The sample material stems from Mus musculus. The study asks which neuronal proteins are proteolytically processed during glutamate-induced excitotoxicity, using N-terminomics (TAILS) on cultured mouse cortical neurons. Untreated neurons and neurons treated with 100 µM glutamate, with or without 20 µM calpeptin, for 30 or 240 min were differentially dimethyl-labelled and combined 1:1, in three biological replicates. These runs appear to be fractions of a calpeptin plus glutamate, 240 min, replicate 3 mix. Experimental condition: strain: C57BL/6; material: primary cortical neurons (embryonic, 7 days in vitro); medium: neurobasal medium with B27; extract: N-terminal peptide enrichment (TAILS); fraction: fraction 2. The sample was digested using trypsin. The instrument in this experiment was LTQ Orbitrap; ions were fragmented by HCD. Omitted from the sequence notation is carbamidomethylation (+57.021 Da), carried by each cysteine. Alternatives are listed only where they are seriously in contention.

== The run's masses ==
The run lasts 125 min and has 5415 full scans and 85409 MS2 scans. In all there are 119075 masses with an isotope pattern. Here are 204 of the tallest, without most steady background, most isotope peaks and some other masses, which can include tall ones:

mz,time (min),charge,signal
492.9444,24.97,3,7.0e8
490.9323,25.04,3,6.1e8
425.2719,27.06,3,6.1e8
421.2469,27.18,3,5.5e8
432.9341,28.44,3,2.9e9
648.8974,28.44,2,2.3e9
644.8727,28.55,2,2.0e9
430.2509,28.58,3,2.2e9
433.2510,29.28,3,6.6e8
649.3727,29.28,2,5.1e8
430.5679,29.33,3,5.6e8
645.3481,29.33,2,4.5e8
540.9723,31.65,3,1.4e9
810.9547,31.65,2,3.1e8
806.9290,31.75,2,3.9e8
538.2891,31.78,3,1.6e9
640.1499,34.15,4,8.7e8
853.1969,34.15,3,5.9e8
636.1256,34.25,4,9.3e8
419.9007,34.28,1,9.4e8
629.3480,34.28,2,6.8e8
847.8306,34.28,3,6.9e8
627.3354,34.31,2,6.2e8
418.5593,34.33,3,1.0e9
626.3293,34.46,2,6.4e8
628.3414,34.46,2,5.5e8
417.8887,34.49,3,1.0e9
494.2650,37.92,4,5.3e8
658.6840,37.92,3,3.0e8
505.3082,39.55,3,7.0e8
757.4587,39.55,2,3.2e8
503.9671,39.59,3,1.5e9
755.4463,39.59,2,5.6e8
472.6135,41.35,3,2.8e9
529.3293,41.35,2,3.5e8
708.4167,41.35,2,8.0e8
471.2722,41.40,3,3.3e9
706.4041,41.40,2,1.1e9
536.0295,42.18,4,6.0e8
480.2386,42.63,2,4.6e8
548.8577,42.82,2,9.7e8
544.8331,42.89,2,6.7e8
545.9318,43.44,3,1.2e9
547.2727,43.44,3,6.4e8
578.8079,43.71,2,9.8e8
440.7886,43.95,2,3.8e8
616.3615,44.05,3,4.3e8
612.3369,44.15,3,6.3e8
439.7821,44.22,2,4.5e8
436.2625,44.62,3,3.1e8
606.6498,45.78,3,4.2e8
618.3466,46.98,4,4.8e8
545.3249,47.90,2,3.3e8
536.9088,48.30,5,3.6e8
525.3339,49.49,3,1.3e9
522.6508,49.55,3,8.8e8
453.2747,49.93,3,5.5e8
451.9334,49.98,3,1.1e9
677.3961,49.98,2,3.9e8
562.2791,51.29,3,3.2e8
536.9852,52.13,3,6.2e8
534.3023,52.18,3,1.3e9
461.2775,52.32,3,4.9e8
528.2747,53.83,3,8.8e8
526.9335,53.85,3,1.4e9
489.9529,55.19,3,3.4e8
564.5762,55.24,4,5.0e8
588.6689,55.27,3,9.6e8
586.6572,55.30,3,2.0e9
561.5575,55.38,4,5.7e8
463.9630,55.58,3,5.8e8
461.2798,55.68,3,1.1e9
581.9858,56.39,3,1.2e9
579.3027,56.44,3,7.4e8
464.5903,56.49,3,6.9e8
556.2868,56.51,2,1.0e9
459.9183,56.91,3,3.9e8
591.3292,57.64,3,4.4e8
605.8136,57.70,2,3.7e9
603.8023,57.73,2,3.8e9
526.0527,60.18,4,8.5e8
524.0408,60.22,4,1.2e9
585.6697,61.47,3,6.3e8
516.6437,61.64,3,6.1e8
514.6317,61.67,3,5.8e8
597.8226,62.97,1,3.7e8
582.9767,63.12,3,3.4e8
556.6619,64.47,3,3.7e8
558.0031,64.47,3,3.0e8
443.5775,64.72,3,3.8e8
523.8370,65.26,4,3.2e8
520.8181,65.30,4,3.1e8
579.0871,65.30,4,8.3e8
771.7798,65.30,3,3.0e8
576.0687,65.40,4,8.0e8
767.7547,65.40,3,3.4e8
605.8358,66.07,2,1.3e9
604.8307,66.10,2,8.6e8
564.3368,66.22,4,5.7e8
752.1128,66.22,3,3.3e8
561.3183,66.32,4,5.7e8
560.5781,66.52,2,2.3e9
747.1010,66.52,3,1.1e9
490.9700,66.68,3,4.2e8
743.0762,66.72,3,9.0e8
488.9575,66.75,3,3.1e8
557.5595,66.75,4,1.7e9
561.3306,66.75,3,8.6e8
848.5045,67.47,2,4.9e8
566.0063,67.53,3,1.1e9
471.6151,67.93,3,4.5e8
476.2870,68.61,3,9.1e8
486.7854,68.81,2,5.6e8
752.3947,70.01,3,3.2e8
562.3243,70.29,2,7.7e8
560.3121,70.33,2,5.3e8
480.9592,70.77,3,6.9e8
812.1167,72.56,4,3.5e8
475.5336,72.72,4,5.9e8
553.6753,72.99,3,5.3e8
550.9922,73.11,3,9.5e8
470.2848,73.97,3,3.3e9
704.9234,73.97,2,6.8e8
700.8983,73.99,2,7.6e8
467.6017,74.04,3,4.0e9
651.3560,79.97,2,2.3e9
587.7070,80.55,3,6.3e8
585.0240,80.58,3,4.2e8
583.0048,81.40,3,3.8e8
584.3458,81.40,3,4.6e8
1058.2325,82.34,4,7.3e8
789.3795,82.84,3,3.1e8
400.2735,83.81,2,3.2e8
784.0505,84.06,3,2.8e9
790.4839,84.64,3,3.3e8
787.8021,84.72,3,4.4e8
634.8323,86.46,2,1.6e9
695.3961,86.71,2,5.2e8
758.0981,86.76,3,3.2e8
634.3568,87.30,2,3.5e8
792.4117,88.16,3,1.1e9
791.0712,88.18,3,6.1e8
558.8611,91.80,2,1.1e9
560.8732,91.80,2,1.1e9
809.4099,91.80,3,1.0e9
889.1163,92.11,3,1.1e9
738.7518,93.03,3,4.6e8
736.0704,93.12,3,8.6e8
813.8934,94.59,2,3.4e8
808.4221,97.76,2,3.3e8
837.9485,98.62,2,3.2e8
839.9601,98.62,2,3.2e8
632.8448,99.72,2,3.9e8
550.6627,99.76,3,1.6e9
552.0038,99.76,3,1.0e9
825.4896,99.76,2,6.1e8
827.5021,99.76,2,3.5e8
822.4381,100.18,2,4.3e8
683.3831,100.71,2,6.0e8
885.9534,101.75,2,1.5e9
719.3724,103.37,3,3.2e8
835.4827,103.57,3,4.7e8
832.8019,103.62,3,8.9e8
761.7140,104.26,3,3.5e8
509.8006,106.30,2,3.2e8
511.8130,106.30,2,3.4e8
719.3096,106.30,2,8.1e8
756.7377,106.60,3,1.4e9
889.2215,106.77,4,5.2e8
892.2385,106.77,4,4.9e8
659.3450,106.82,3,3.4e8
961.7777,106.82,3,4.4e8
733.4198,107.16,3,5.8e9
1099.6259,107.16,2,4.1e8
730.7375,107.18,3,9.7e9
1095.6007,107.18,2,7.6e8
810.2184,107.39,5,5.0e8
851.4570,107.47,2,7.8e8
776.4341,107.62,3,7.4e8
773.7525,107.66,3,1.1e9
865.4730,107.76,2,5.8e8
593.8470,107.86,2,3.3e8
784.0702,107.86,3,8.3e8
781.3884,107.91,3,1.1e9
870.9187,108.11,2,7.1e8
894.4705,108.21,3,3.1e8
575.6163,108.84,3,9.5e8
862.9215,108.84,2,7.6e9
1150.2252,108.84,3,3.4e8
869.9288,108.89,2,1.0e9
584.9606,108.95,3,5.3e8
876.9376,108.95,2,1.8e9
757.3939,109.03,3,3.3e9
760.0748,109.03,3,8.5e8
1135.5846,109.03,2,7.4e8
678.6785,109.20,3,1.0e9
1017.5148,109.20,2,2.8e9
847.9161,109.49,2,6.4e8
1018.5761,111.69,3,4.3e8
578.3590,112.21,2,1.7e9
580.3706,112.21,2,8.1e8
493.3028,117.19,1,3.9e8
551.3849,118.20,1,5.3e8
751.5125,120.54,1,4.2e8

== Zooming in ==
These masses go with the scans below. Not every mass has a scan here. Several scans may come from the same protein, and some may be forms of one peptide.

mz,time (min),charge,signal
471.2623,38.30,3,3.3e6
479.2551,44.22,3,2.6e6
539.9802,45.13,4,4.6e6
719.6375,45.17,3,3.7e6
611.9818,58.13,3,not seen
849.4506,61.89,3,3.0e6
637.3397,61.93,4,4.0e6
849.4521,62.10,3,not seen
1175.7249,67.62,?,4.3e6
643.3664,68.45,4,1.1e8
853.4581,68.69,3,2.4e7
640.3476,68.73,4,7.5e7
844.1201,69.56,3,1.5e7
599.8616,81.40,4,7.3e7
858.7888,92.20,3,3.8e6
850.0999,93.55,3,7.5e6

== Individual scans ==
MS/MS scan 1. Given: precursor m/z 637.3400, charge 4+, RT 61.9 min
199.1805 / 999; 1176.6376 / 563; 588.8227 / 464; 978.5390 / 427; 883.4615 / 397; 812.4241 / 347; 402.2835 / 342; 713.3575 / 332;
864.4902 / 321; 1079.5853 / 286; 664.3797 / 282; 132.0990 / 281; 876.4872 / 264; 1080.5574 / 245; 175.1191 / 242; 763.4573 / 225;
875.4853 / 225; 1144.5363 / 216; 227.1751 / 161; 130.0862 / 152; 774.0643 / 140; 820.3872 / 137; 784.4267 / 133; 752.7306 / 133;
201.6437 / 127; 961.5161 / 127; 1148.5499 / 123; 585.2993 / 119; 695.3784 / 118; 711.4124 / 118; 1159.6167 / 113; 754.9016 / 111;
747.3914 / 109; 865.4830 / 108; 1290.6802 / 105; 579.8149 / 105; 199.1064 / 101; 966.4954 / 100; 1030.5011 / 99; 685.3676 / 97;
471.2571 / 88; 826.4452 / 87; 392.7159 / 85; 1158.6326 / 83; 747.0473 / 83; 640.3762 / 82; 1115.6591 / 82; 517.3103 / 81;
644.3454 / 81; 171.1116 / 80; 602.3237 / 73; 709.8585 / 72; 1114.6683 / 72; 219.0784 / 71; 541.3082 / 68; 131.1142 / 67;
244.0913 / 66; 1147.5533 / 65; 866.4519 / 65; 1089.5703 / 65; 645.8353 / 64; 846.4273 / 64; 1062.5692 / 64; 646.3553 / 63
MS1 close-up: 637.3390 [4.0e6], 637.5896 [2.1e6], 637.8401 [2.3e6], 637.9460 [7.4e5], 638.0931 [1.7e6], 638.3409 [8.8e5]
Peak identities: 175.1191 -> y1 +R, 402.2835 -> y3 +AK[+28.0313], 201.6437 -> y3++, 517.3103 -> y4 +D, 664.3797 -> y5 +F, 763.4573 -> y6 +V, 864.4902 -> y7 +T, 978.5390 -> y8 +N, 1079.5853 -> y9 +T, 1176.6376 -> y10 +P, 588.8227 -> y10++, 1290.6802 -> y11 +N, 645.8353 -> y11++, 774.0643 -> y21+++, 227.1751 -> b2 +LI, 961.5161 -> y8-NH3, 1062.5692 -> y9-NH3, 1158.6326 -> y10-H2O, 1159.6167 -> y10-NH3, 579.8149 -> y10-H2O++, 883.4615 -> b17-H2O++, 199.1805 -> a2, 171.1116 -> int. IG, 199.1064 -> int. PT, 219.0784 -> int. AM[+15.9949], 244.0913 -> int. GDA
Candidates, best first:
#1 LIGDAAK[+28.0313]NQVAM[+15.9949]NPTNTVFDAK[+28.0313]R (fair, 80%)
Protein: Heat shock cognate 71 kDa protein (Hspa8, P63017), if the peptide is right

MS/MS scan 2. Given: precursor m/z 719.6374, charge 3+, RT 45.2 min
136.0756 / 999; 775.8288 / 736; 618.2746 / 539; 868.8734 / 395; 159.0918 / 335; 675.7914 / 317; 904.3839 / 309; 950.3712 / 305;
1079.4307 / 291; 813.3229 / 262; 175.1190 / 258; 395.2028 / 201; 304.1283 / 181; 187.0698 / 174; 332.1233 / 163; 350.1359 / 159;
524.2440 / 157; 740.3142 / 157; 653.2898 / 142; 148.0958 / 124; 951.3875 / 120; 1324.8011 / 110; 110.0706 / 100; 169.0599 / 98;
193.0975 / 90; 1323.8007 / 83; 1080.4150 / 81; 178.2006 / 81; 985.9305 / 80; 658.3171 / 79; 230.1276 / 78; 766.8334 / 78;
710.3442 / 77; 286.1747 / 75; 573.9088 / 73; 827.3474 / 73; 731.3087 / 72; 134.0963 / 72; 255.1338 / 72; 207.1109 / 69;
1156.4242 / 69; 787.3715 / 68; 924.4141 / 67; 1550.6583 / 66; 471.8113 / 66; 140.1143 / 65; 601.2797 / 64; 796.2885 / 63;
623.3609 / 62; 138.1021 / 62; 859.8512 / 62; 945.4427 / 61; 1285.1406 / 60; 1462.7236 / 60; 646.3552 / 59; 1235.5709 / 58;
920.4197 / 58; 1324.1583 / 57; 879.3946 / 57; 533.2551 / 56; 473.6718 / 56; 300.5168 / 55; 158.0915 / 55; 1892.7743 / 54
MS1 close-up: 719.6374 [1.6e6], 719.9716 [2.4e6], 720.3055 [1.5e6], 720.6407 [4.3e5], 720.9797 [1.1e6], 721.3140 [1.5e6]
Peak identities: 175.1190 -> y1 +R, 395.2028 -> y3 +YG, 524.2440 -> y4 +E, 653.2898 -> y5 +E, 813.3229 -> y6 +C, 950.3712 -> y7 +H, 1079.4307 -> y8 +E, 1235.5709 -> y9 +K[+28.0313], 618.2746 -> y9++, 675.7914 -> y10++ +D, 740.3142 -> y11++ +E, 1550.6583 -> y12 +A, 775.8288 -> y12++, 868.8734 -> y13++ +W, 904.3839 -> y14++ +A, 985.9305 -> y15++ +Y, 187.0698 -> b2 +EG, 350.1359 -> b3 +Y, 158.0915 -> y1-NH3, 796.2885 -> y6-NH3, 731.3087 -> y11-H2O++, 766.8334 -> y12-H2O++, 859.8512 -> y13-H2O++, 169.0599 -> b2-H2O, 332.1233 -> b3-H2O, 286.1747 -> int. K[+28.0313]E, 110.0706 -> immonium H, 136.0756 -> immonium Y, 159.0918 -> immonium W
Candidates, best first:
#1 EGYAWAEDK[+28.0313]EHCEEYGR (good, 90%)
Protein: RNA-splicing ligase RtcB homolog (Rtcb, Q99LF4)

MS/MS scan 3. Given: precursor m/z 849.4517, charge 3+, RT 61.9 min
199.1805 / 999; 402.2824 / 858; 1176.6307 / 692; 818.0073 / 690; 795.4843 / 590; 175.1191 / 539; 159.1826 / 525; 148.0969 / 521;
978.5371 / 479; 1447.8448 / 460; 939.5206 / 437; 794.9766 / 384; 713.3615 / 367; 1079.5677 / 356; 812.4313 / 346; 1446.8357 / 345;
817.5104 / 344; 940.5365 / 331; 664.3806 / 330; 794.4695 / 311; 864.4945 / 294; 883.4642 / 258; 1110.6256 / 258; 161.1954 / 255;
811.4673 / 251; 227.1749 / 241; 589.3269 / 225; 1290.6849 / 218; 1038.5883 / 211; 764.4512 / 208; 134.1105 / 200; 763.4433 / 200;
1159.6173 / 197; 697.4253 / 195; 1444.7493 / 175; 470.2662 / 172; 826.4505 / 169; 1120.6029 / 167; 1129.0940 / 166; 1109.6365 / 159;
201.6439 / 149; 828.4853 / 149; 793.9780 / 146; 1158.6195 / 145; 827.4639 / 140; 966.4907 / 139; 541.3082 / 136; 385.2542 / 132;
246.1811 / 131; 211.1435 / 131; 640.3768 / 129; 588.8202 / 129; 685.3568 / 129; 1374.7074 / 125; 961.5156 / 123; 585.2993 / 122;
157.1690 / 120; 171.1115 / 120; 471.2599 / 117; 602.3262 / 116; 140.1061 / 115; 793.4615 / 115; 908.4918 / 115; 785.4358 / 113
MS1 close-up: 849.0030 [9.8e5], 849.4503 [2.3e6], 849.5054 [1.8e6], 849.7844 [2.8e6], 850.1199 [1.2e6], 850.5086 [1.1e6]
Peak identities: 175.1191 -> y1 +R, 402.2824 -> y3 +AK[+28.0313], 201.6439 -> y3++, 664.3806 -> y5 +FD, 763.4433 -> y6 +V, 864.4945 -> y7 +T, 978.5371 -> y8 +N, 1079.5677 -> y9 +T, 1176.6307 -> y10 +P, 588.8202 -> y10++, 1290.6849 -> y11 +N, 227.1749 -> b2 +LI, 470.2662 -> b5 +GDA, 541.3082 -> b6 +A, 697.4253 -> b7 +K[+28.0313], 811.4673 -> b8 +N, 939.5206 -> b9 +Q, 1038.5883 -> b10 +V, 1109.6365 -> b11 +A, 385.2542 -> y3-NH3, 961.5156 -> y8-NH3, 1158.6195 -> y10-H2O, 1159.6173 -> y10-NH3, 1444.7493 -> y13-CH4SO, 793.4615 -> b8-H2O, 883.4642 -> b17-H2O++, 199.1805 -> a2, 171.1115 -> int. IG
Candidates, best first:
#1 LIGDAAK[+28.0313]NQVAM[+15.9949]NPTNTVFDAK[+28.0313]R (fair, 80%)
Protein: Heat shock cognate 71 kDa protein (Hspa8, P63017), if the peptide is right

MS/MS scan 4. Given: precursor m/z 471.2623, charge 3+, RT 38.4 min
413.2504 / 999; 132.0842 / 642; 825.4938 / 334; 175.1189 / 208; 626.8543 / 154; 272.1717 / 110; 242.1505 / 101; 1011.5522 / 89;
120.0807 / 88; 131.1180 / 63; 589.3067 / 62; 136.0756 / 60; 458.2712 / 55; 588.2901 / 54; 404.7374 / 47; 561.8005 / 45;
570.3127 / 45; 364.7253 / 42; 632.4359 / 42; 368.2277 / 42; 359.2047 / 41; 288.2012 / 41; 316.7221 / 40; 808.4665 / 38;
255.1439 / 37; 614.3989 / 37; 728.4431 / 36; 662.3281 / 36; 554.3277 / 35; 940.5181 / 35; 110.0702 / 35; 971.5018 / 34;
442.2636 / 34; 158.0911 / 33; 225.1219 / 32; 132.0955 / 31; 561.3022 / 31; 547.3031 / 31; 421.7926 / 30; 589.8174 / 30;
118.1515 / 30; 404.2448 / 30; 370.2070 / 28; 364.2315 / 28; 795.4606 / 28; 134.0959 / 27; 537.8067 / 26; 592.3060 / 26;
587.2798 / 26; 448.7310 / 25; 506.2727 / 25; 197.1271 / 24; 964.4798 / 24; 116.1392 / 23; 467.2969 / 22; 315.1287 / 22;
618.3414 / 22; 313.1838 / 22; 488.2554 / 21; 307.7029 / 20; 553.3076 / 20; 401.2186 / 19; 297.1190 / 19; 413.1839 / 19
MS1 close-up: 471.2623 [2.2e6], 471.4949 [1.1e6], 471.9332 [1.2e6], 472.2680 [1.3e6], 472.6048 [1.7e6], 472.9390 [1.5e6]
Peak identities: 175.1189 -> y1 +R, 272.1717 -> y2 +P, 359.2047 -> y3 +S, 458.2712 -> y4 +V, 614.3989 -> y5 +K[+28.0313], 307.7029 -> y5++, 728.4431 -> y6 +N, 364.7253 -> y6++, 825.4938 -> y7 +P, 413.2504 -> y7++, 940.5181 -> y8 +D, 1011.5522 -> y9 +A, 570.3127 -> y10++ +Q, 626.8543 -> y11++ +L, 401.2186 -> b3 +[+28.0313]-MLQ, 587.2798 -> b5 +AD, 158.0911 -> y1-NH3, 255.1439 -> y2-NH3, 808.4665 -> y7-NH3, 404.2448 -> y7-H2O++, 404.7374 -> y7-NH3++, 561.3022 -> y10-H2O++, 618.3414 -> y11-NH3++, 561.8005 -> b10-H2O++, 132.0842 -> a1, 242.1505 -> int. LQ, 315.1287 -> int. QAD, 368.2277 -> int. PNK[+28.0313], 467.2969 -> int. PNK[+28.0313]V, 554.3277 -> int. PNK[+28.0313]VS
Candidates, best first:
#1 [+28.0313]-MLQADPNK[+28.0313]VSPR (good, 90%)
Protein: RNA-splicing ligase RtcB homolog (Rtcb, Q99LF4)

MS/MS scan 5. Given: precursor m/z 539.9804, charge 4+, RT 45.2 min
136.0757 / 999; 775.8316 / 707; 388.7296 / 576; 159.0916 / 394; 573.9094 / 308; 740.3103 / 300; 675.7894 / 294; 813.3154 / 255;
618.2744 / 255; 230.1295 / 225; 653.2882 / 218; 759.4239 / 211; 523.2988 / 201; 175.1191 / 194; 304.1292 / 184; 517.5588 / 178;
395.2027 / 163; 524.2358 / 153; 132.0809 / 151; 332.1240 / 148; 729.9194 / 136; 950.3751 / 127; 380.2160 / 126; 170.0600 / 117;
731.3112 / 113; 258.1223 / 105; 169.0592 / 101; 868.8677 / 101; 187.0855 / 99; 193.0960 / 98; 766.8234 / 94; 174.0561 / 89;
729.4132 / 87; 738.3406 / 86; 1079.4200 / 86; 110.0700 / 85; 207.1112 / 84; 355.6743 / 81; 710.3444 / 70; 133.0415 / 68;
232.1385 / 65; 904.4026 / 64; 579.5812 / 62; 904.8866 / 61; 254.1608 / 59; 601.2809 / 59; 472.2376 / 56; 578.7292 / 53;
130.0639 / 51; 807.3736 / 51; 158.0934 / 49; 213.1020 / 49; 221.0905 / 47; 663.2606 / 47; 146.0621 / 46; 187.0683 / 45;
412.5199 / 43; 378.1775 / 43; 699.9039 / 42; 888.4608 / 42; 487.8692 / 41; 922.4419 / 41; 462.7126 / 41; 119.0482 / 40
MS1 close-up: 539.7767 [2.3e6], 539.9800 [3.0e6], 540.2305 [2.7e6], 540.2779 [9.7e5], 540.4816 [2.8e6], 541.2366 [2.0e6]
The same neutral mass as scan 2, in a different charge state and at about the same time. Recurring here: scan 2's y6, y7, y8, y9++, y10++, y11++, y12++ and y13++.
Peak identities: 175.1191 -> y1 +R, 232.1385 -> y2 +G, 395.2027 -> y3 +Y, 653.2882 -> y5 +EE, 813.3154 -> y6 +C, 950.3751 -> y7 +H, 1079.4200 -> y8 +E, 618.2744 -> y9++ +K[+28.0313], 412.5199 -> y9+++, 675.7894 -> y10++ +D, 740.3103 -> y11++ +E, 775.8316 -> y12++ +A, 517.5588 -> y12+++, 868.8677 -> y13++ +W, 579.5812 -> y13+++, 187.0683 -> b2 +EG, 158.0934 -> y1-NH3, 378.1775 -> y3-NH3, 731.3112 -> y11-H2O++, 766.8234 -> y12-H2O++, 169.0592 -> b2-H2O, 332.1240 -> b3-H2O, 193.0960 -> int. GY-CO, 221.0905 -> int. GY, 230.1295 -> int. AW-CO, 258.1223 -> int. AW, 472.2376 -> int. AEDK[+28.0313], 110.0700 -> immonium H, 133.0415 -> immonium C(cam), 136.0757 -> immonium Y, 159.0916 -> immonium W
Candidates, best first:
#1 EGYAWAEDK[+28.0313]EHCEEYGR (good, 90%)
Protein: RNA-splicing ligase RtcB homolog (Rtcb, Q99LF4)

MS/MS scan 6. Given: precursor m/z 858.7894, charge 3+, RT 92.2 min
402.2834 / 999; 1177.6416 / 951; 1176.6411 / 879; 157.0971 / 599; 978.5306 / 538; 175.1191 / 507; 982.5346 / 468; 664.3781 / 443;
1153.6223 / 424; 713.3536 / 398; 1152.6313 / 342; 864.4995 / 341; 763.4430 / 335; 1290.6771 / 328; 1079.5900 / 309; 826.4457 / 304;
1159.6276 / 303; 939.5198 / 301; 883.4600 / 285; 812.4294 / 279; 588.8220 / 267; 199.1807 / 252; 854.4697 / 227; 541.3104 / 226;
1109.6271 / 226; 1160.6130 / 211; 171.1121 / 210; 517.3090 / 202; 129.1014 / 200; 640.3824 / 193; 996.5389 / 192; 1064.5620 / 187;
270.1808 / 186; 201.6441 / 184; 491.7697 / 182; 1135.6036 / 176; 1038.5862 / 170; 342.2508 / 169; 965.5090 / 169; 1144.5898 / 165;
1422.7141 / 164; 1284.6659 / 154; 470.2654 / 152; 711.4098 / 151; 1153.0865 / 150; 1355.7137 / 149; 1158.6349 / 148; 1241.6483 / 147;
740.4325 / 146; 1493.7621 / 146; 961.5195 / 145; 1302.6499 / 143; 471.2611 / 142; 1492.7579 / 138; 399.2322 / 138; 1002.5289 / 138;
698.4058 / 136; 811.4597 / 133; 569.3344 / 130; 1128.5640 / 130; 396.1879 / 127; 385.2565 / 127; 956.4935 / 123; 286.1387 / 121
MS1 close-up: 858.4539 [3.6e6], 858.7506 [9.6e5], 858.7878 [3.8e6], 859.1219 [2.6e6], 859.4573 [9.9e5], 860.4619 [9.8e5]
Peak identities: 175.1191 -> y1 +R, 402.2834 -> y3 +AK[+28.0313], 201.6441 -> y3++, 517.3090 -> y4 +D, 664.3781 -> y5 +F, 763.4430 -> y6 +V, 864.4995 -> y7 +T, 978.5306 -> y8 +N, 1079.5900 -> y9 +T, 1176.6411 -> y10 +P, 588.8220 -> y10++, 1290.6771 -> y11 +N, 569.3344 -> b6, 385.2565 -> y3-NH3, 961.5195 -> y8-NH3, 1158.6349 -> y10-H2O, 1159.6276 -> y10-NH3, 286.1387 -> int. IGD, 399.2322 -> int. K[+28.0313]NQ, 1177.6416 -> y10 iso1
Candidates, best first:
#1 [+28.0313]-LIGDAAK[+28.0313]NQVAM[+15.9949]NPTNTVFDAK[+28.0313]R (good, 90%)
Protein: Heat shock cognate 71 kDa protein (Hspa8, P63017)

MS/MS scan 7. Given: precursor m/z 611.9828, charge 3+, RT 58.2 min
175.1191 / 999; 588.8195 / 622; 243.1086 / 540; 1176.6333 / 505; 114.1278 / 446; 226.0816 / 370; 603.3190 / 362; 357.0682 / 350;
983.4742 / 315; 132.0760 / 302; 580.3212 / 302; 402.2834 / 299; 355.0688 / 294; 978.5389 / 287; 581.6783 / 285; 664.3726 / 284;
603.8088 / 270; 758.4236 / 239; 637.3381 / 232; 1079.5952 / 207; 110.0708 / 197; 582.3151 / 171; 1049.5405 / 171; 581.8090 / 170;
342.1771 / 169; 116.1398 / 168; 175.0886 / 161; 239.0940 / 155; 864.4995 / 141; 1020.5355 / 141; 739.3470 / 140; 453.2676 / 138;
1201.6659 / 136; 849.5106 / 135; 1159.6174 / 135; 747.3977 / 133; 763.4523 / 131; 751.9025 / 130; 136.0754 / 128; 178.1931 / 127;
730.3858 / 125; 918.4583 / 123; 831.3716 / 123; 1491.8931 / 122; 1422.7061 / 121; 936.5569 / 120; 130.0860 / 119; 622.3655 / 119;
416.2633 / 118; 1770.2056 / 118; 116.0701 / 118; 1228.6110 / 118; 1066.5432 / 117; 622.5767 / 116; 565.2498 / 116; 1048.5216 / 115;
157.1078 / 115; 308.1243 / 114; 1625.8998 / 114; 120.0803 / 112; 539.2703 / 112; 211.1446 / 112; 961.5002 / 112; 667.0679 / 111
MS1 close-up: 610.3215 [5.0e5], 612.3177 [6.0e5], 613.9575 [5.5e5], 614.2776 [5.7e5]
Relative to scan 6, the neutral mass is about 740.42 Da lighter. Recurring here: scan 6's y3, y5, y6, y7, y8, y9, y10 and y10++.
Peak identities: 175.1191 -> y1 +R, 402.2834 -> y3 +AK[+28.0313], 664.3726 -> y5 +FD, 763.4523 -> y6 +V, 864.4995 -> y7 +T, 978.5389 -> y8 +N, 1079.5952 -> y9 +T, 1176.6333 -> y10 +P, 588.8195 -> y10++, 243.1086 -> b2 +NQ, 342.1771 -> b3 +V, 157.1078 -> y1-H2O, 961.5002 -> y8-NH3, 1159.6174 -> y10-NH3, 637.3381 -> y11-NH3++, 226.0816 -> b2-NH3, 120.0803 -> immonium F
Candidates, best first:
#1 NQVAMNPTNTVFDAK[+28.0313]R (good, 85%)
Protein: Heat shock cognate 71 kDa protein (Hspa8, P63017)

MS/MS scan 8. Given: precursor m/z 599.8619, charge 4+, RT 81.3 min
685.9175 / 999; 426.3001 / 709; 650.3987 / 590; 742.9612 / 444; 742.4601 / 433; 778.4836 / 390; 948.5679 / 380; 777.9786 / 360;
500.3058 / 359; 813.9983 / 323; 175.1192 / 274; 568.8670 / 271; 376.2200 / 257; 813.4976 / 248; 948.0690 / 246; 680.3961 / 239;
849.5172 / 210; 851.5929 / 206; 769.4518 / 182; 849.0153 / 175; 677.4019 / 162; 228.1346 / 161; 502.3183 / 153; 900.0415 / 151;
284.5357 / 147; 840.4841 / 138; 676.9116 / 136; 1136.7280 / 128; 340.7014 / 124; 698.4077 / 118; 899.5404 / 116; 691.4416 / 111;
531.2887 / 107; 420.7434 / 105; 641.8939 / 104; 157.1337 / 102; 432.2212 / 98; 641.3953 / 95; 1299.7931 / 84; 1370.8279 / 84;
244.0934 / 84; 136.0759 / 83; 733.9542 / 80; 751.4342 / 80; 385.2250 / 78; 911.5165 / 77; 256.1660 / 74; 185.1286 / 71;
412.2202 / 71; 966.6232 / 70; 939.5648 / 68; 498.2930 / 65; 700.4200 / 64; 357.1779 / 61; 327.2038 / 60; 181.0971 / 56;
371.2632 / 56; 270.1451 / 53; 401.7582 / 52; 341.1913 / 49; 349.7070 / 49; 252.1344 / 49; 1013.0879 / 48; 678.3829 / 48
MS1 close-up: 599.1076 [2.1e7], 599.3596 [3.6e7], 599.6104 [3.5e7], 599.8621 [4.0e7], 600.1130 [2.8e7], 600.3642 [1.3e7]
Peak identities: 175.1192 -> y1 +R, 432.2212 -> y4 +GAE, 531.2887 -> y5 +V, 691.4416 -> y6 +K[+32.0564], 851.5929 -> y7 +K[+32.0564], 426.3001 -> y7++, 284.5357 -> y7+++, 966.6232 -> y8 +D, 1136.7280 -> y10 +GL, 568.8670 -> y10++, 1299.7931 -> y11 +Y, 650.3987 -> y11++, 1370.8279 -> y12 +A, 685.9175 -> y12++, 742.4601 -> y13++ +I, 777.9786 -> y14++ +A, 813.4976 -> y15++ +A, 849.0153 -> y16++ +A, 899.5404 -> y17++ +T, 948.0690 -> y18++ +P, 502.3183 -> b4, 700.4200 -> b6 +PT, 641.3953 -> y11-H2O++, 676.9116 -> y12-H2O++, 677.4019 -> y12-NH3++, 157.1337 -> int. AI-CO, 185.1286 -> int. AI, 228.1346 -> int. IN, 244.0934 -> int. NE, 252.1344 -> int. PTA-H2O, 256.1660 -> int. AAI, 270.1451 -> int. PTA, 327.2038 -> int. AAAI, 357.1779 -> int. INE, 412.2202 -> int. PTAAA, 136.0759 -> immonium Y, 641.8939 -> y11-H2O++ iso1, 742.9612 -> y13++ iso1, 778.4836 -> y14++ iso1, 813.9983 -> y15++ iso1, 849.5172 -> y16++ iso1, 900.0415 -> y17++ iso1, 948.5679 -> y18++ iso1
Candidates, best first:
#1 [+32.0564]-IINEPTAAAIAYGLDK[+32.0564]K[+32.0564]VGAER (good, 90%)
Protein: Heat shock cognate 71 kDa protein (Hspa8, P63017)

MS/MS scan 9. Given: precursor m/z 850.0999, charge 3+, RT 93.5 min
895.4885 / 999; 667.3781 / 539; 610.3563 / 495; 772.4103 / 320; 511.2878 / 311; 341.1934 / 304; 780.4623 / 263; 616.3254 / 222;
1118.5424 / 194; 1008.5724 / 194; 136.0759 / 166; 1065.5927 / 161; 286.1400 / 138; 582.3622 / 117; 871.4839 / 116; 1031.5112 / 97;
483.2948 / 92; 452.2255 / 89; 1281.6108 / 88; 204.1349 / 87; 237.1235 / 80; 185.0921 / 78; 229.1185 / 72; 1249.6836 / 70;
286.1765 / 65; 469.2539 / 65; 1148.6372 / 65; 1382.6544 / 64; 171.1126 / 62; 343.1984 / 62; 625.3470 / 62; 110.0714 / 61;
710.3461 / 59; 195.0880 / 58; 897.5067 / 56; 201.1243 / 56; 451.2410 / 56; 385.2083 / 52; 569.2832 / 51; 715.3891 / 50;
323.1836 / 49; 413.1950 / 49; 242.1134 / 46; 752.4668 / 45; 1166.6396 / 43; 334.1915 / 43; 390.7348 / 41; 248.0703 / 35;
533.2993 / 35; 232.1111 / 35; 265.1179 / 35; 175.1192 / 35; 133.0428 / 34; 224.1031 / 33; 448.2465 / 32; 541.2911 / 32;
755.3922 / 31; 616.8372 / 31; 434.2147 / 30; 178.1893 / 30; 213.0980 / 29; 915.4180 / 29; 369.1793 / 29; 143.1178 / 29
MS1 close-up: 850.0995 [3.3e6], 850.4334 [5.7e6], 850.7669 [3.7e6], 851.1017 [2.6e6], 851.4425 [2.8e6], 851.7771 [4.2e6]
Peak identities: no assignments
Candidates, best first: no peptide assigned

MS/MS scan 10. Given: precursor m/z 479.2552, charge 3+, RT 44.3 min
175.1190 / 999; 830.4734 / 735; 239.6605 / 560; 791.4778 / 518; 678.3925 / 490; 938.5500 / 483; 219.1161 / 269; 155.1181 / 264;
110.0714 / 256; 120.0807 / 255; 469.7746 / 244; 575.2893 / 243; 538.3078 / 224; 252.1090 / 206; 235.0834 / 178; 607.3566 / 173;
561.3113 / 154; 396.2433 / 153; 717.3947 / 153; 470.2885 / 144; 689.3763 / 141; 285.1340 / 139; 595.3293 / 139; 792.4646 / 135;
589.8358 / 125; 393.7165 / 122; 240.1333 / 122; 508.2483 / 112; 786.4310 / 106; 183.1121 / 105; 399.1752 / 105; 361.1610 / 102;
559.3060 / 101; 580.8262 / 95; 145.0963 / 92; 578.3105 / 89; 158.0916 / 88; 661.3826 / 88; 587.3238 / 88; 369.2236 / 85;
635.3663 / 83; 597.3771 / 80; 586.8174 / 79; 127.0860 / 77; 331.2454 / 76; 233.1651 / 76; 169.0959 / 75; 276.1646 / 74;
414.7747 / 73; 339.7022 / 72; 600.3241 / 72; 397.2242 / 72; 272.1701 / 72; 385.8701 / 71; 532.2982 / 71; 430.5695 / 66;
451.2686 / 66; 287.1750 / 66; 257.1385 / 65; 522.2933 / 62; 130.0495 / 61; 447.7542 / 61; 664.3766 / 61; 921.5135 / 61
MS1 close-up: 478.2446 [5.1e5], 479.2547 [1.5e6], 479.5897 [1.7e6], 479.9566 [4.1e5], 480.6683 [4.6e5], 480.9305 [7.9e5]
Peak identities: 175.1190 -> y1 +R, 331.2454 -> y2 +K[+28.0313], 239.6605 -> y3++ +F, 607.3566 -> y4 +E, 678.3925 -> y5 +A, 339.7022 -> y5++, 791.4778 -> y6 +I, 396.2433 -> y6++, 938.5500 -> y7 +F, 469.7746 -> y7++, 538.3078 -> y8++ +H, 595.3293 -> y9++ +N, 397.2242 -> y9+++, 158.0916 -> y1-NH3, 921.5135 -> y7-NH3, 586.8174 -> y9-NH3++, 183.1121 -> b2-CH4SO, 219.1161 -> a2, 252.1090 -> int. NH, 257.1385 -> int. HF-CO, 285.1340 -> int. HF, 399.1752 -> int. NHF, 110.0714 -> immonium H, 120.0807 -> immonium F, 587.3238 -> y9-NH3++ iso1
Candidates, best first:
#1 M[+15.9949]VNHFIAEFK[+28.0313]R (good, 90%)
Protein: Heat shock cognate 71 kDa protein (Hspa8, P63017)

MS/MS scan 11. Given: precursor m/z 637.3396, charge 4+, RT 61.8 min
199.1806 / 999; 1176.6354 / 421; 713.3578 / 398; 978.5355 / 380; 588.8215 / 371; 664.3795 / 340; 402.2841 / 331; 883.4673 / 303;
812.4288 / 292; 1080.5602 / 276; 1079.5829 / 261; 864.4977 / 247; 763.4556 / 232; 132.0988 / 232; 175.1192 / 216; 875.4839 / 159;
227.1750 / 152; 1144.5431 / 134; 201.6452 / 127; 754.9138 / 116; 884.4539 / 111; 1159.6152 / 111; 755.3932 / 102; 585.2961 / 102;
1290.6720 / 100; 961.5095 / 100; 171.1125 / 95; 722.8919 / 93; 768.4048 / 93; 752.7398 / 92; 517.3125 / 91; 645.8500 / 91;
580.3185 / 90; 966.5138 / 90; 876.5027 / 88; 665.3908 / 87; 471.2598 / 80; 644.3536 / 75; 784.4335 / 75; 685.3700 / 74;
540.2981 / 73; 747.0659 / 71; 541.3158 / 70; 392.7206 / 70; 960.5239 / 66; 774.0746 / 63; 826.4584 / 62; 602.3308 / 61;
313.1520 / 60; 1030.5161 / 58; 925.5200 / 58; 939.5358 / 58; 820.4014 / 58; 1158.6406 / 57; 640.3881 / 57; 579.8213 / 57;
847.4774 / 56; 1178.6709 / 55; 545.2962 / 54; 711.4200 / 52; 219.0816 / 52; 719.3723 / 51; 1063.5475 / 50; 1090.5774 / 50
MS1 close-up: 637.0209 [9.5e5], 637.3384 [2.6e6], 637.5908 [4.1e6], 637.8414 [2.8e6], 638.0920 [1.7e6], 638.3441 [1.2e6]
Relative to scan 6, this peptide measures about 28.02 Da lighter. Recurring here: scan 6's y5, y6, y7, y8, y9, y10, y10++ and y11.
Peak identities: 175.1192 -> y1 +R, 402.2841 -> y3 +AK[+28.0313], 201.6452 -> y3++, 517.3125 -> y4 +D, 664.3795 -> y5 +F, 763.4556 -> y6 +V, 864.4977 -> y7 +T, 978.5355 -> y8 +N, 1079.5829 -> y9 +T, 540.2981 -> y9++, 1176.6354 -> y10 +P, 588.8215 -> y10++, 1290.6720 -> y11 +N, 645.8500 -> y11++, 719.3723 -> y12++ +M[+15.9949], 774.0746 -> y21+++, 227.1750 -> b2 +LI, 939.5358 -> b9, 847.4774 -> y7-NH3, 960.5239 -> y8-H2O, 961.5095 -> y8-NH3, 1158.6406 -> y10-H2O, 1159.6152 -> y10-NH3, 579.8213 -> y10-H2O++, 580.3185 -> y10-NH3++, 1030.5161 -> y18-NH3++, 199.1806 -> a2, 171.1125 -> int. IG, 219.0816 -> int. AM[+15.9949], 313.1520 -> int. NPT
Candidates, best first:
#1 LIGDAAK[+28.0313]NQVAM[+15.9949]NPTNTVFDAK[+28.0313]R (fair, 80%)
Protein: Heat shock cognate 71 kDa protein (Hspa8, P63017), if the peptide is right

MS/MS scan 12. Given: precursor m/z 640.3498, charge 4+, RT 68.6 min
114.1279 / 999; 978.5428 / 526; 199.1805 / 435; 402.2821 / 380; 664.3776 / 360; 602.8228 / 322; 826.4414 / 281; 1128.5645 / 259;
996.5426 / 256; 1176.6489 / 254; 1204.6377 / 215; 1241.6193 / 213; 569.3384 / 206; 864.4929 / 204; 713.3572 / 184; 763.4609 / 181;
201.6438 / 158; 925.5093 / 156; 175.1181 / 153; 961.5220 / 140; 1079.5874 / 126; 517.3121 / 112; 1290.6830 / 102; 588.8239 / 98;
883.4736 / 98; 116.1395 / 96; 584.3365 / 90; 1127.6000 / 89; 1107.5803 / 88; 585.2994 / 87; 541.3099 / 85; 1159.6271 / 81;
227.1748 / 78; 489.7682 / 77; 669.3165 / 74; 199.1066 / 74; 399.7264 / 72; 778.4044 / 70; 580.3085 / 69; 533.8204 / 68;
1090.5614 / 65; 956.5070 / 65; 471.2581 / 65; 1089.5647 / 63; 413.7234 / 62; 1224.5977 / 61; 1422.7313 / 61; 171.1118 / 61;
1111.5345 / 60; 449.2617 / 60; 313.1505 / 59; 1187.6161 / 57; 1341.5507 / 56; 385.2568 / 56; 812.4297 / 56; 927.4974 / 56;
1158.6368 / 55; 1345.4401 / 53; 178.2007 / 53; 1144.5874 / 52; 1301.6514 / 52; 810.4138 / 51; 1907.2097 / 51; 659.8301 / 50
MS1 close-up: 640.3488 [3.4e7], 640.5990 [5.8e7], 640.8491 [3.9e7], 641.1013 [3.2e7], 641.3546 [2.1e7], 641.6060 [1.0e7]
Compared with scan 6, this peptide measures about 15.98 Da lighter. Recurring here: scan 6's y5, y6, y7, y8, y9, y10, y10++ and y11.
Peak identities: 175.1181 -> y1 +R, 402.2821 -> y3 +AK[+28.0313], 201.6438 -> y3++, 517.3121 -> y4 +D, 664.3776 -> y5 +F, 763.4609 -> y6 +V, 864.4929 -> y7 +T, 978.5428 -> y8 +N, 489.7682 -> y8++, 1079.5874 -> y9 +T, 1176.6489 -> y10 +P, 588.8239 -> y10++, 1290.6830 -> y11 +N, 569.3384 -> b6, 533.8204 -> b10++, 385.2568 -> y3-NH3, 961.5220 -> y8-NH3, 1158.6368 -> y10-H2O, 1159.6271 -> y10-NH3, 580.3085 -> y10-NH3++, 114.1279 -> a1, 171.1118 -> int. IG, 199.1066 -> int. PT, 313.1505 -> int. NPT
Candidates, best first:
#1 [+28.0313]-LIGDAAK[+28.0313]NQVAMNPTNTVFDAK[+28.0313]R (good, 90%)
Protein: Heat shock cognate 71 kDa protein (Hspa8, P63017)

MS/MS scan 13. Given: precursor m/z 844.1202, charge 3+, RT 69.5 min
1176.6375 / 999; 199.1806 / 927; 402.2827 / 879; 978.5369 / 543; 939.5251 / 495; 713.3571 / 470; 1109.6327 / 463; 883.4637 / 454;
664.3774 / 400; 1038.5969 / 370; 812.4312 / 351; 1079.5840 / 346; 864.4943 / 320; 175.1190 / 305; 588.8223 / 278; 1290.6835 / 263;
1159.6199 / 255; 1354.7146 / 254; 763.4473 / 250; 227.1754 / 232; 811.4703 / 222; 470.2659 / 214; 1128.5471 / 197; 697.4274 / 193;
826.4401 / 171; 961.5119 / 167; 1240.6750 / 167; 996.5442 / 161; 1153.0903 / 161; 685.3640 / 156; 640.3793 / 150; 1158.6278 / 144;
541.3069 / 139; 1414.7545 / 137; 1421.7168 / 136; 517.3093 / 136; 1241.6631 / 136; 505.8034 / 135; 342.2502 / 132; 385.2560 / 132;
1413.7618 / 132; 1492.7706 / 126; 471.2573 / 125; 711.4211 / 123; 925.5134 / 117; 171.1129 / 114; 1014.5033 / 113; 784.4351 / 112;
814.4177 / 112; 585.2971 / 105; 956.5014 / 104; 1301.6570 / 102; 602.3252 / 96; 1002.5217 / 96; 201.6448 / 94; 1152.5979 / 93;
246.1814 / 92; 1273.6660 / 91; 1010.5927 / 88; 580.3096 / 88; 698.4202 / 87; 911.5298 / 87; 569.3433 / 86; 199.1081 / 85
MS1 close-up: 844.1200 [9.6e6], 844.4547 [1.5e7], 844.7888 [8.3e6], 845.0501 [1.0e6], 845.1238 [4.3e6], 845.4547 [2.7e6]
Relative to scan 12, the neutral mass is about 28.03 Da lighter. The peaks in common include that scan's y5, y6, y7, y8, y9, y10, y10++ and y11.
Peak identities: 175.1190 -> y1 +R, 402.2827 -> y3 +AK[+28.0313], 201.6448 -> y3++, 517.3093 -> y4 +D, 664.3774 -> y5 +F, 763.4473 -> y6 +V, 864.4943 -> y7 +T, 978.5369 -> y8 +N, 1079.5840 -> y9 +T, 1176.6375 -> y10 +P, 588.8223 -> y10++, 1290.6835 -> y11 +N, 1421.7168 -> y12 +M, 1492.7706 -> y13 +A, 1152.5979 -> y21++, 227.1754 -> b2 +LI, 470.2659 -> b5 +GDA, 697.4274 -> b7 +AK[+28.0313], 811.4703 -> b8 +N, 939.5251 -> b9 +Q, 1038.5969 -> b10 +V, 1109.6327 -> b11 +A, 1240.6750 -> b12 +M, 1354.7146 -> b13 +N, 385.2560 -> y3-NH3, 961.5119 -> y8-NH3, 1158.6278 -> y10-H2O, 1159.6199 -> y10-NH3, 580.3096 -> y10-NH3++, 199.1806 -> a2, 911.5298 -> a9, 171.1129 -> int. IG, 199.1081 -> int. PT, 1153.0903 -> y21++ iso1
Candidates, best first:
#1 LIGDAAK[+28.0313]NQVAMNPTNTVFDAK[+28.0313]R (fair, 80%)
Protein: Heat shock cognate 71 kDa protein (Hspa8, P63017), if the peptide is right

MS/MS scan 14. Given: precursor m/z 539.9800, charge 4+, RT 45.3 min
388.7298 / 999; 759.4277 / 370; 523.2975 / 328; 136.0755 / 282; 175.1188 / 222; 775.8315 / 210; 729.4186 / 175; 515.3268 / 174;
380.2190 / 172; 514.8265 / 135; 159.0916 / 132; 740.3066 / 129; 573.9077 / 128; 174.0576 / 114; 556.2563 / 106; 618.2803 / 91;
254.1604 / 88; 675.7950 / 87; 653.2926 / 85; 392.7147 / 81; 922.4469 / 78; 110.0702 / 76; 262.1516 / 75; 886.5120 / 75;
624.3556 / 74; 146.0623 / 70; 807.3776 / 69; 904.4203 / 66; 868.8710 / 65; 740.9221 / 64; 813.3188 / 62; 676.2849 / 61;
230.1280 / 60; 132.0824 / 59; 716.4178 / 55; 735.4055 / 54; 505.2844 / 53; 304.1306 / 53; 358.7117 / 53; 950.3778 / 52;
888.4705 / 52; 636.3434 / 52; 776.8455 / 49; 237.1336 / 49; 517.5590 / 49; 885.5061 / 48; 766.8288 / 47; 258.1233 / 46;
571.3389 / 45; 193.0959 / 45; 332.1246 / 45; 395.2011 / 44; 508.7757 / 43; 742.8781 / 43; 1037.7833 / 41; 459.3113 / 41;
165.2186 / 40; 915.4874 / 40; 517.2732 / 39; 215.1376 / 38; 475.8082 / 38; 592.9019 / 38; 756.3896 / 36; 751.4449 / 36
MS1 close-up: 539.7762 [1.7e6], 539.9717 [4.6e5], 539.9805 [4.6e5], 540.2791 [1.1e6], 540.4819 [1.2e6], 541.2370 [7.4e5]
The same neutral mass as scan 2, in a different charge state and at about the same time. Shared peaks include that scan's y5, y6, y7, y9++, y10++, y11++, y12++ and y13++.
Peak identities: 175.1188 -> y1 +R, 395.2011 -> y3 +YG, 653.2926 -> y5 +EE, 813.3188 -> y6 +C, 950.3778 -> y7 +H, 618.2803 -> y9++ +K[+28.0313]E, 675.7950 -> y10++ +D, 740.3066 -> y11++ +E, 775.8315 -> y12++ +A, 517.5590 -> y12+++, 868.8710 -> y13++ +W, 766.8288 -> y12-H2O++, 332.1246 -> b3-H2O, 110.0702 -> immonium H, 136.0755 -> immonium Y, 159.0916 -> immonium W
Candidates, best first:
#1 EGYAWAEDK[+28.0313]EHCEEYGR (good, 85%)
Protein: RNA-splicing ligase RtcB homolog (Rtcb, Q99LF4)

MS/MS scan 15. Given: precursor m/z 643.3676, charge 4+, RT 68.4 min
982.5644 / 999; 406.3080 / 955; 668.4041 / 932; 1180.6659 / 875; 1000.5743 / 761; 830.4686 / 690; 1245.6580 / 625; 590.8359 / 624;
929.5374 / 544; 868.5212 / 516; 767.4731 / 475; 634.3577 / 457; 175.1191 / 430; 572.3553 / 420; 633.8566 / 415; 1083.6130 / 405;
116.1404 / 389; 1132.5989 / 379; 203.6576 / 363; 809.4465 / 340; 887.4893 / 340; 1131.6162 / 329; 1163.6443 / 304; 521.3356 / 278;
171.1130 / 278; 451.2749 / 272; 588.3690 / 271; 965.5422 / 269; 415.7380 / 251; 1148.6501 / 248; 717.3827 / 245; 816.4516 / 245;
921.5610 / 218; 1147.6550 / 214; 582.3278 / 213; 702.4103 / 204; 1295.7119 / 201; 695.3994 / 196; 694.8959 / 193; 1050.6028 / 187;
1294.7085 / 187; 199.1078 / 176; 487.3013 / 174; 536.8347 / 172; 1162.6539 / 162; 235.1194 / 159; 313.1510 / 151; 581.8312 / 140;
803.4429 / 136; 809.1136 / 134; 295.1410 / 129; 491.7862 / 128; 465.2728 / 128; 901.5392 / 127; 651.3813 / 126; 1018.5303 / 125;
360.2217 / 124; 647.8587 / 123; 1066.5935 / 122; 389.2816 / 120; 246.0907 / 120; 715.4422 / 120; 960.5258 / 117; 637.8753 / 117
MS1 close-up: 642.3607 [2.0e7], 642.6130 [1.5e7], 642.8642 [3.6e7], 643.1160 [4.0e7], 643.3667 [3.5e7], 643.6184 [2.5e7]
Peak identities: 175.1191 -> y1 +R, 406.3080 -> y3 +AK[+32.0564], 203.6576 -> y3++, 521.3356 -> y4 +D, 668.4041 -> y5 +F, 767.4731 -> y6 +V, 868.5212 -> y7 +T, 982.5644 -> y8 +N, 491.7862 -> y8++, 1083.6130 -> y9 +T, 1180.6659 -> y10 +P, 590.8359 -> y10++, 1294.7085 -> y11 +N, 647.8587 -> y11++, 809.1136 -> y22+++, 389.2816 -> y3-NH3, 651.3813 -> y5-NH3, 965.5422 -> y8-NH3, 1066.5935 -> y9-NH3, 1162.6539 -> y10-H2O, 1163.6443 -> y10-NH3, 581.8312 -> y10-H2O++, 582.3278 -> y10-NH3++, 171.1130 -> int. IG, 199.1078 -> int. PT, 246.0907 -> int. MN, 295.1410 -> int. NPT-H2O, 313.1510 -> int. NPT, 809.4465 -> y22+++ iso1, 1295.7119 -> y11 iso1
Candidates, best first:
#1 [+32.0564]-LIGDAAK[+32.0564]NQVAMNPTNTVFDAK[+32.0564]R (good, 90%)
Protein: Heat shock cognate 71 kDa protein (Hspa8, P63017)

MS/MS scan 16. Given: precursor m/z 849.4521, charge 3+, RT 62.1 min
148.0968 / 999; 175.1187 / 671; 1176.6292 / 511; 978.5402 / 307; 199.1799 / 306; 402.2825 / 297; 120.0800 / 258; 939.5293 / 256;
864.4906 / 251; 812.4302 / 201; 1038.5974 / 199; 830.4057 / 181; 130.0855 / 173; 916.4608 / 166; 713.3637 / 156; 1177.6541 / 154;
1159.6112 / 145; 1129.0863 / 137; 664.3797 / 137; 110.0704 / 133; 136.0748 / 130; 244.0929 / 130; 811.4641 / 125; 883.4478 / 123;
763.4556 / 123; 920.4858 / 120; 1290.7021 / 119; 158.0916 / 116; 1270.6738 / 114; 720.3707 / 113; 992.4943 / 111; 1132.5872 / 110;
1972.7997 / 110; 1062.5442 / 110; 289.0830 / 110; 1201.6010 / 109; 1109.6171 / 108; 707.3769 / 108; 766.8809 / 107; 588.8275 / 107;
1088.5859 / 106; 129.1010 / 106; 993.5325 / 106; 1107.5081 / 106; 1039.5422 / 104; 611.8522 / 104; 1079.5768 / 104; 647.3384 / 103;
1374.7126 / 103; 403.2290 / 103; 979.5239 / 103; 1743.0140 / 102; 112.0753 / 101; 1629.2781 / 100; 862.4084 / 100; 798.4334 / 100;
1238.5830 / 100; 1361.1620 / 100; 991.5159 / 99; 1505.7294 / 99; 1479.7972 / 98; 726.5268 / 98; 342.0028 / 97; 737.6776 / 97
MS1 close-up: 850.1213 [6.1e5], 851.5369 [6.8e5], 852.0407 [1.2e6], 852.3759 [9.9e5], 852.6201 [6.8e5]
Relative to scan 6, the neutral mass is about 28.01 Da lighter. Shared peaks include that scan's y5, y6, y7, y8, y9, y10, y10++ and y11.
Peak identities: 175.1187 -> y1 +R, 402.2825 -> y3 +AK[+28.0313], 664.3797 -> y5 +FD, 763.4556 -> y6 +V, 864.4906 -> y7 +T, 978.5402 -> y8 +N, 1079.5768 -> y9 +T, 1176.6292 -> y10 +P, 588.8275 -> y10++, 1290.7021 -> y11 +N, 811.4641 -> b8, 939.5293 -> b9 +Q, 1038.5974 -> b10 +V, 1109.6171 -> b11 +A, 158.0916 -> y1-NH3, 647.3384 -> y5-NH3, 1062.5442 -> y9-NH3, 1159.6112 -> y10-NH3, 916.4608 -> y16-H2O++, 883.4478 -> b17-H2O++, 199.1799 -> a2, 244.0929 -> int. GDA, 120.0800 -> immonium F
Candidates, best first:
#1 LIGDAAK[+28.0313]NQVAM[+15.9949]NPTNTVFDAK[+28.0313]R (fair, 80%)
Protein: Heat shock cognate 71 kDa protein (Hspa8, P63017), if the peptide is right

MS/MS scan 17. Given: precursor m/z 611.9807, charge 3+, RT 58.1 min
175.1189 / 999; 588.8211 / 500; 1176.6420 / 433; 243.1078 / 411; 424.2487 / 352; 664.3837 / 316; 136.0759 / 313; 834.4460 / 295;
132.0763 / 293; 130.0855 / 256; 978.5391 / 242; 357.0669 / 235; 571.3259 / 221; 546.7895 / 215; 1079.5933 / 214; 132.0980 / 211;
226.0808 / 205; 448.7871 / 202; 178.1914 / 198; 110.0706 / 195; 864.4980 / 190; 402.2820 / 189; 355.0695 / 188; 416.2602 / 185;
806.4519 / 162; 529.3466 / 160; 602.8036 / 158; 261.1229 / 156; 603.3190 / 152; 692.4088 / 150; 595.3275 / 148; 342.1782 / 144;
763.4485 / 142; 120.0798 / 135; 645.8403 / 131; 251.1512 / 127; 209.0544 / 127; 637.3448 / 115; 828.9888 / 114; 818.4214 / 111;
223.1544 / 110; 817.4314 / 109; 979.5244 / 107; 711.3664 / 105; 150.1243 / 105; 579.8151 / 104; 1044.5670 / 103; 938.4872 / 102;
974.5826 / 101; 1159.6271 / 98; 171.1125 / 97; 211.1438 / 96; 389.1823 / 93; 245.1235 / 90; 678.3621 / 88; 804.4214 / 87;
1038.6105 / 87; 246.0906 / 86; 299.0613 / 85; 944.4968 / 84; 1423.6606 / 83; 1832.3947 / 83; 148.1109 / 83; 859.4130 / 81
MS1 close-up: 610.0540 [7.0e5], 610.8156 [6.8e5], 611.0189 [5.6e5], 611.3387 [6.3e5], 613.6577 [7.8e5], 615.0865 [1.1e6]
The same precursor as scan 7 and at about the same time. Shared peaks include that scan's y3, y5, y6, y7, y8, y9, y10 and y10++.
Peak identities: 175.1189 -> y1 +R, 402.2820 -> y3 +AK[+28.0313], 664.3837 -> y5 +FD, 763.4485 -> y6 +V, 864.4980 -> y7 +T, 978.5391 -> y8 +N, 1079.5933 -> y9 +T, 1176.6420 -> y10 +P, 588.8211 -> y10++, 645.8403 -> y11++ +N, 711.3664 -> y12++ +M, 243.1078 -> b2 +NQ, 342.1782 -> b3 +V, 1159.6271 -> y10-NH3, 579.8151 -> y10-H2O++, 226.0808 -> b2-NH3, 120.0798 -> immonium F
Candidates, best first:
#1 NQVAMNPTNTVFDAK[+28.0313]R (good, 90%)
Protein: Heat shock cognate 71 kDa protein (Hspa8, P63017)

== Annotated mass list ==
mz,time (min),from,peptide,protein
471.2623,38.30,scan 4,[+28.0313]-MLQADPNK[+28.0313]VSPR,Rtcb
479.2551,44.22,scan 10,M[+15.9949]VNHFIAEFK[+28.0313]R,Hspa8
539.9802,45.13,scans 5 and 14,EGYAWAEDK[+28.0313]EHCEEYGR,Rtcb
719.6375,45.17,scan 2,EGYAWAEDK[+28.0313]EHCEEYGR,Rtcb
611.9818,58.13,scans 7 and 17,NQVAMNPTNTVFDAK[+28.0313]R,Hspa8
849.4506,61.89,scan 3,LIGDAAK[+28.0313]NQVAM[+15.9949]NPTNTVFDAK[+28.0313]R (uncertain),"Hspa8, if the peptide is right"
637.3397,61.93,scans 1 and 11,LIGDAAK[+28.0313]NQVAM[+15.9949]NPTNTVFDAK[+28.0313]R (uncertain),"Hspa8, if the peptide is right"
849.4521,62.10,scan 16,LIGDAAK[+28.0313]NQVAM[+15.9949]NPTNTVFDAK[+28.0313]R (uncertain),"Hspa8, if the peptide is right"
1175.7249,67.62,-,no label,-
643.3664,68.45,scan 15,[+32.0564]-LIGDAAK[+32.0564]NQVAMNPTNTVFDAK[+32.0564]R,Hspa8
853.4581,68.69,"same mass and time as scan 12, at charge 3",[+28.0313]-LIGDAAK[+28.0313]NQVAMNPTNTVFDAK[+28.0313]R,Hspa8
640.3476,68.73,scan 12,[+28.0313]-LIGDAAK[+28.0313]NQVAMNPTNTVFDAK[+28.0313]R,Hspa8
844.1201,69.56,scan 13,LIGDAAK[+28.0313]NQVAMNPTNTVFDAK[+28.0313]R (uncertain),"Hspa8, if the peptide is right"
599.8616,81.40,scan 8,[+32.0564]-IINEPTAAAIAYGLDK[+32.0564]K[+32.0564]VGAER,Hspa8
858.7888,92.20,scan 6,[+28.0313]-LIGDAAK[+28.0313]NQVAM[+15.9949]NPTNTVFDAK[+28.0313]R,Hspa8
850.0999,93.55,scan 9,no label,-

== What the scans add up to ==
- Scans 2, 4, 5 and 14: 2 peptides of RNA-splicing ligase RtcB homolog (Rtcb, Q99LF4). These scans cover residues 182-210 of its 505 residues.
- Scans 6, 7, 8, 10, 12, 15 and 17: 4 peptides of Heat shock cognate 71 kDa protein (Hspa8, P63017). These scans cover residues 50-72, 172-193 and 237-247 of its 646 residues. Scans 1, 3, 11, 13 and 16 may belong here too.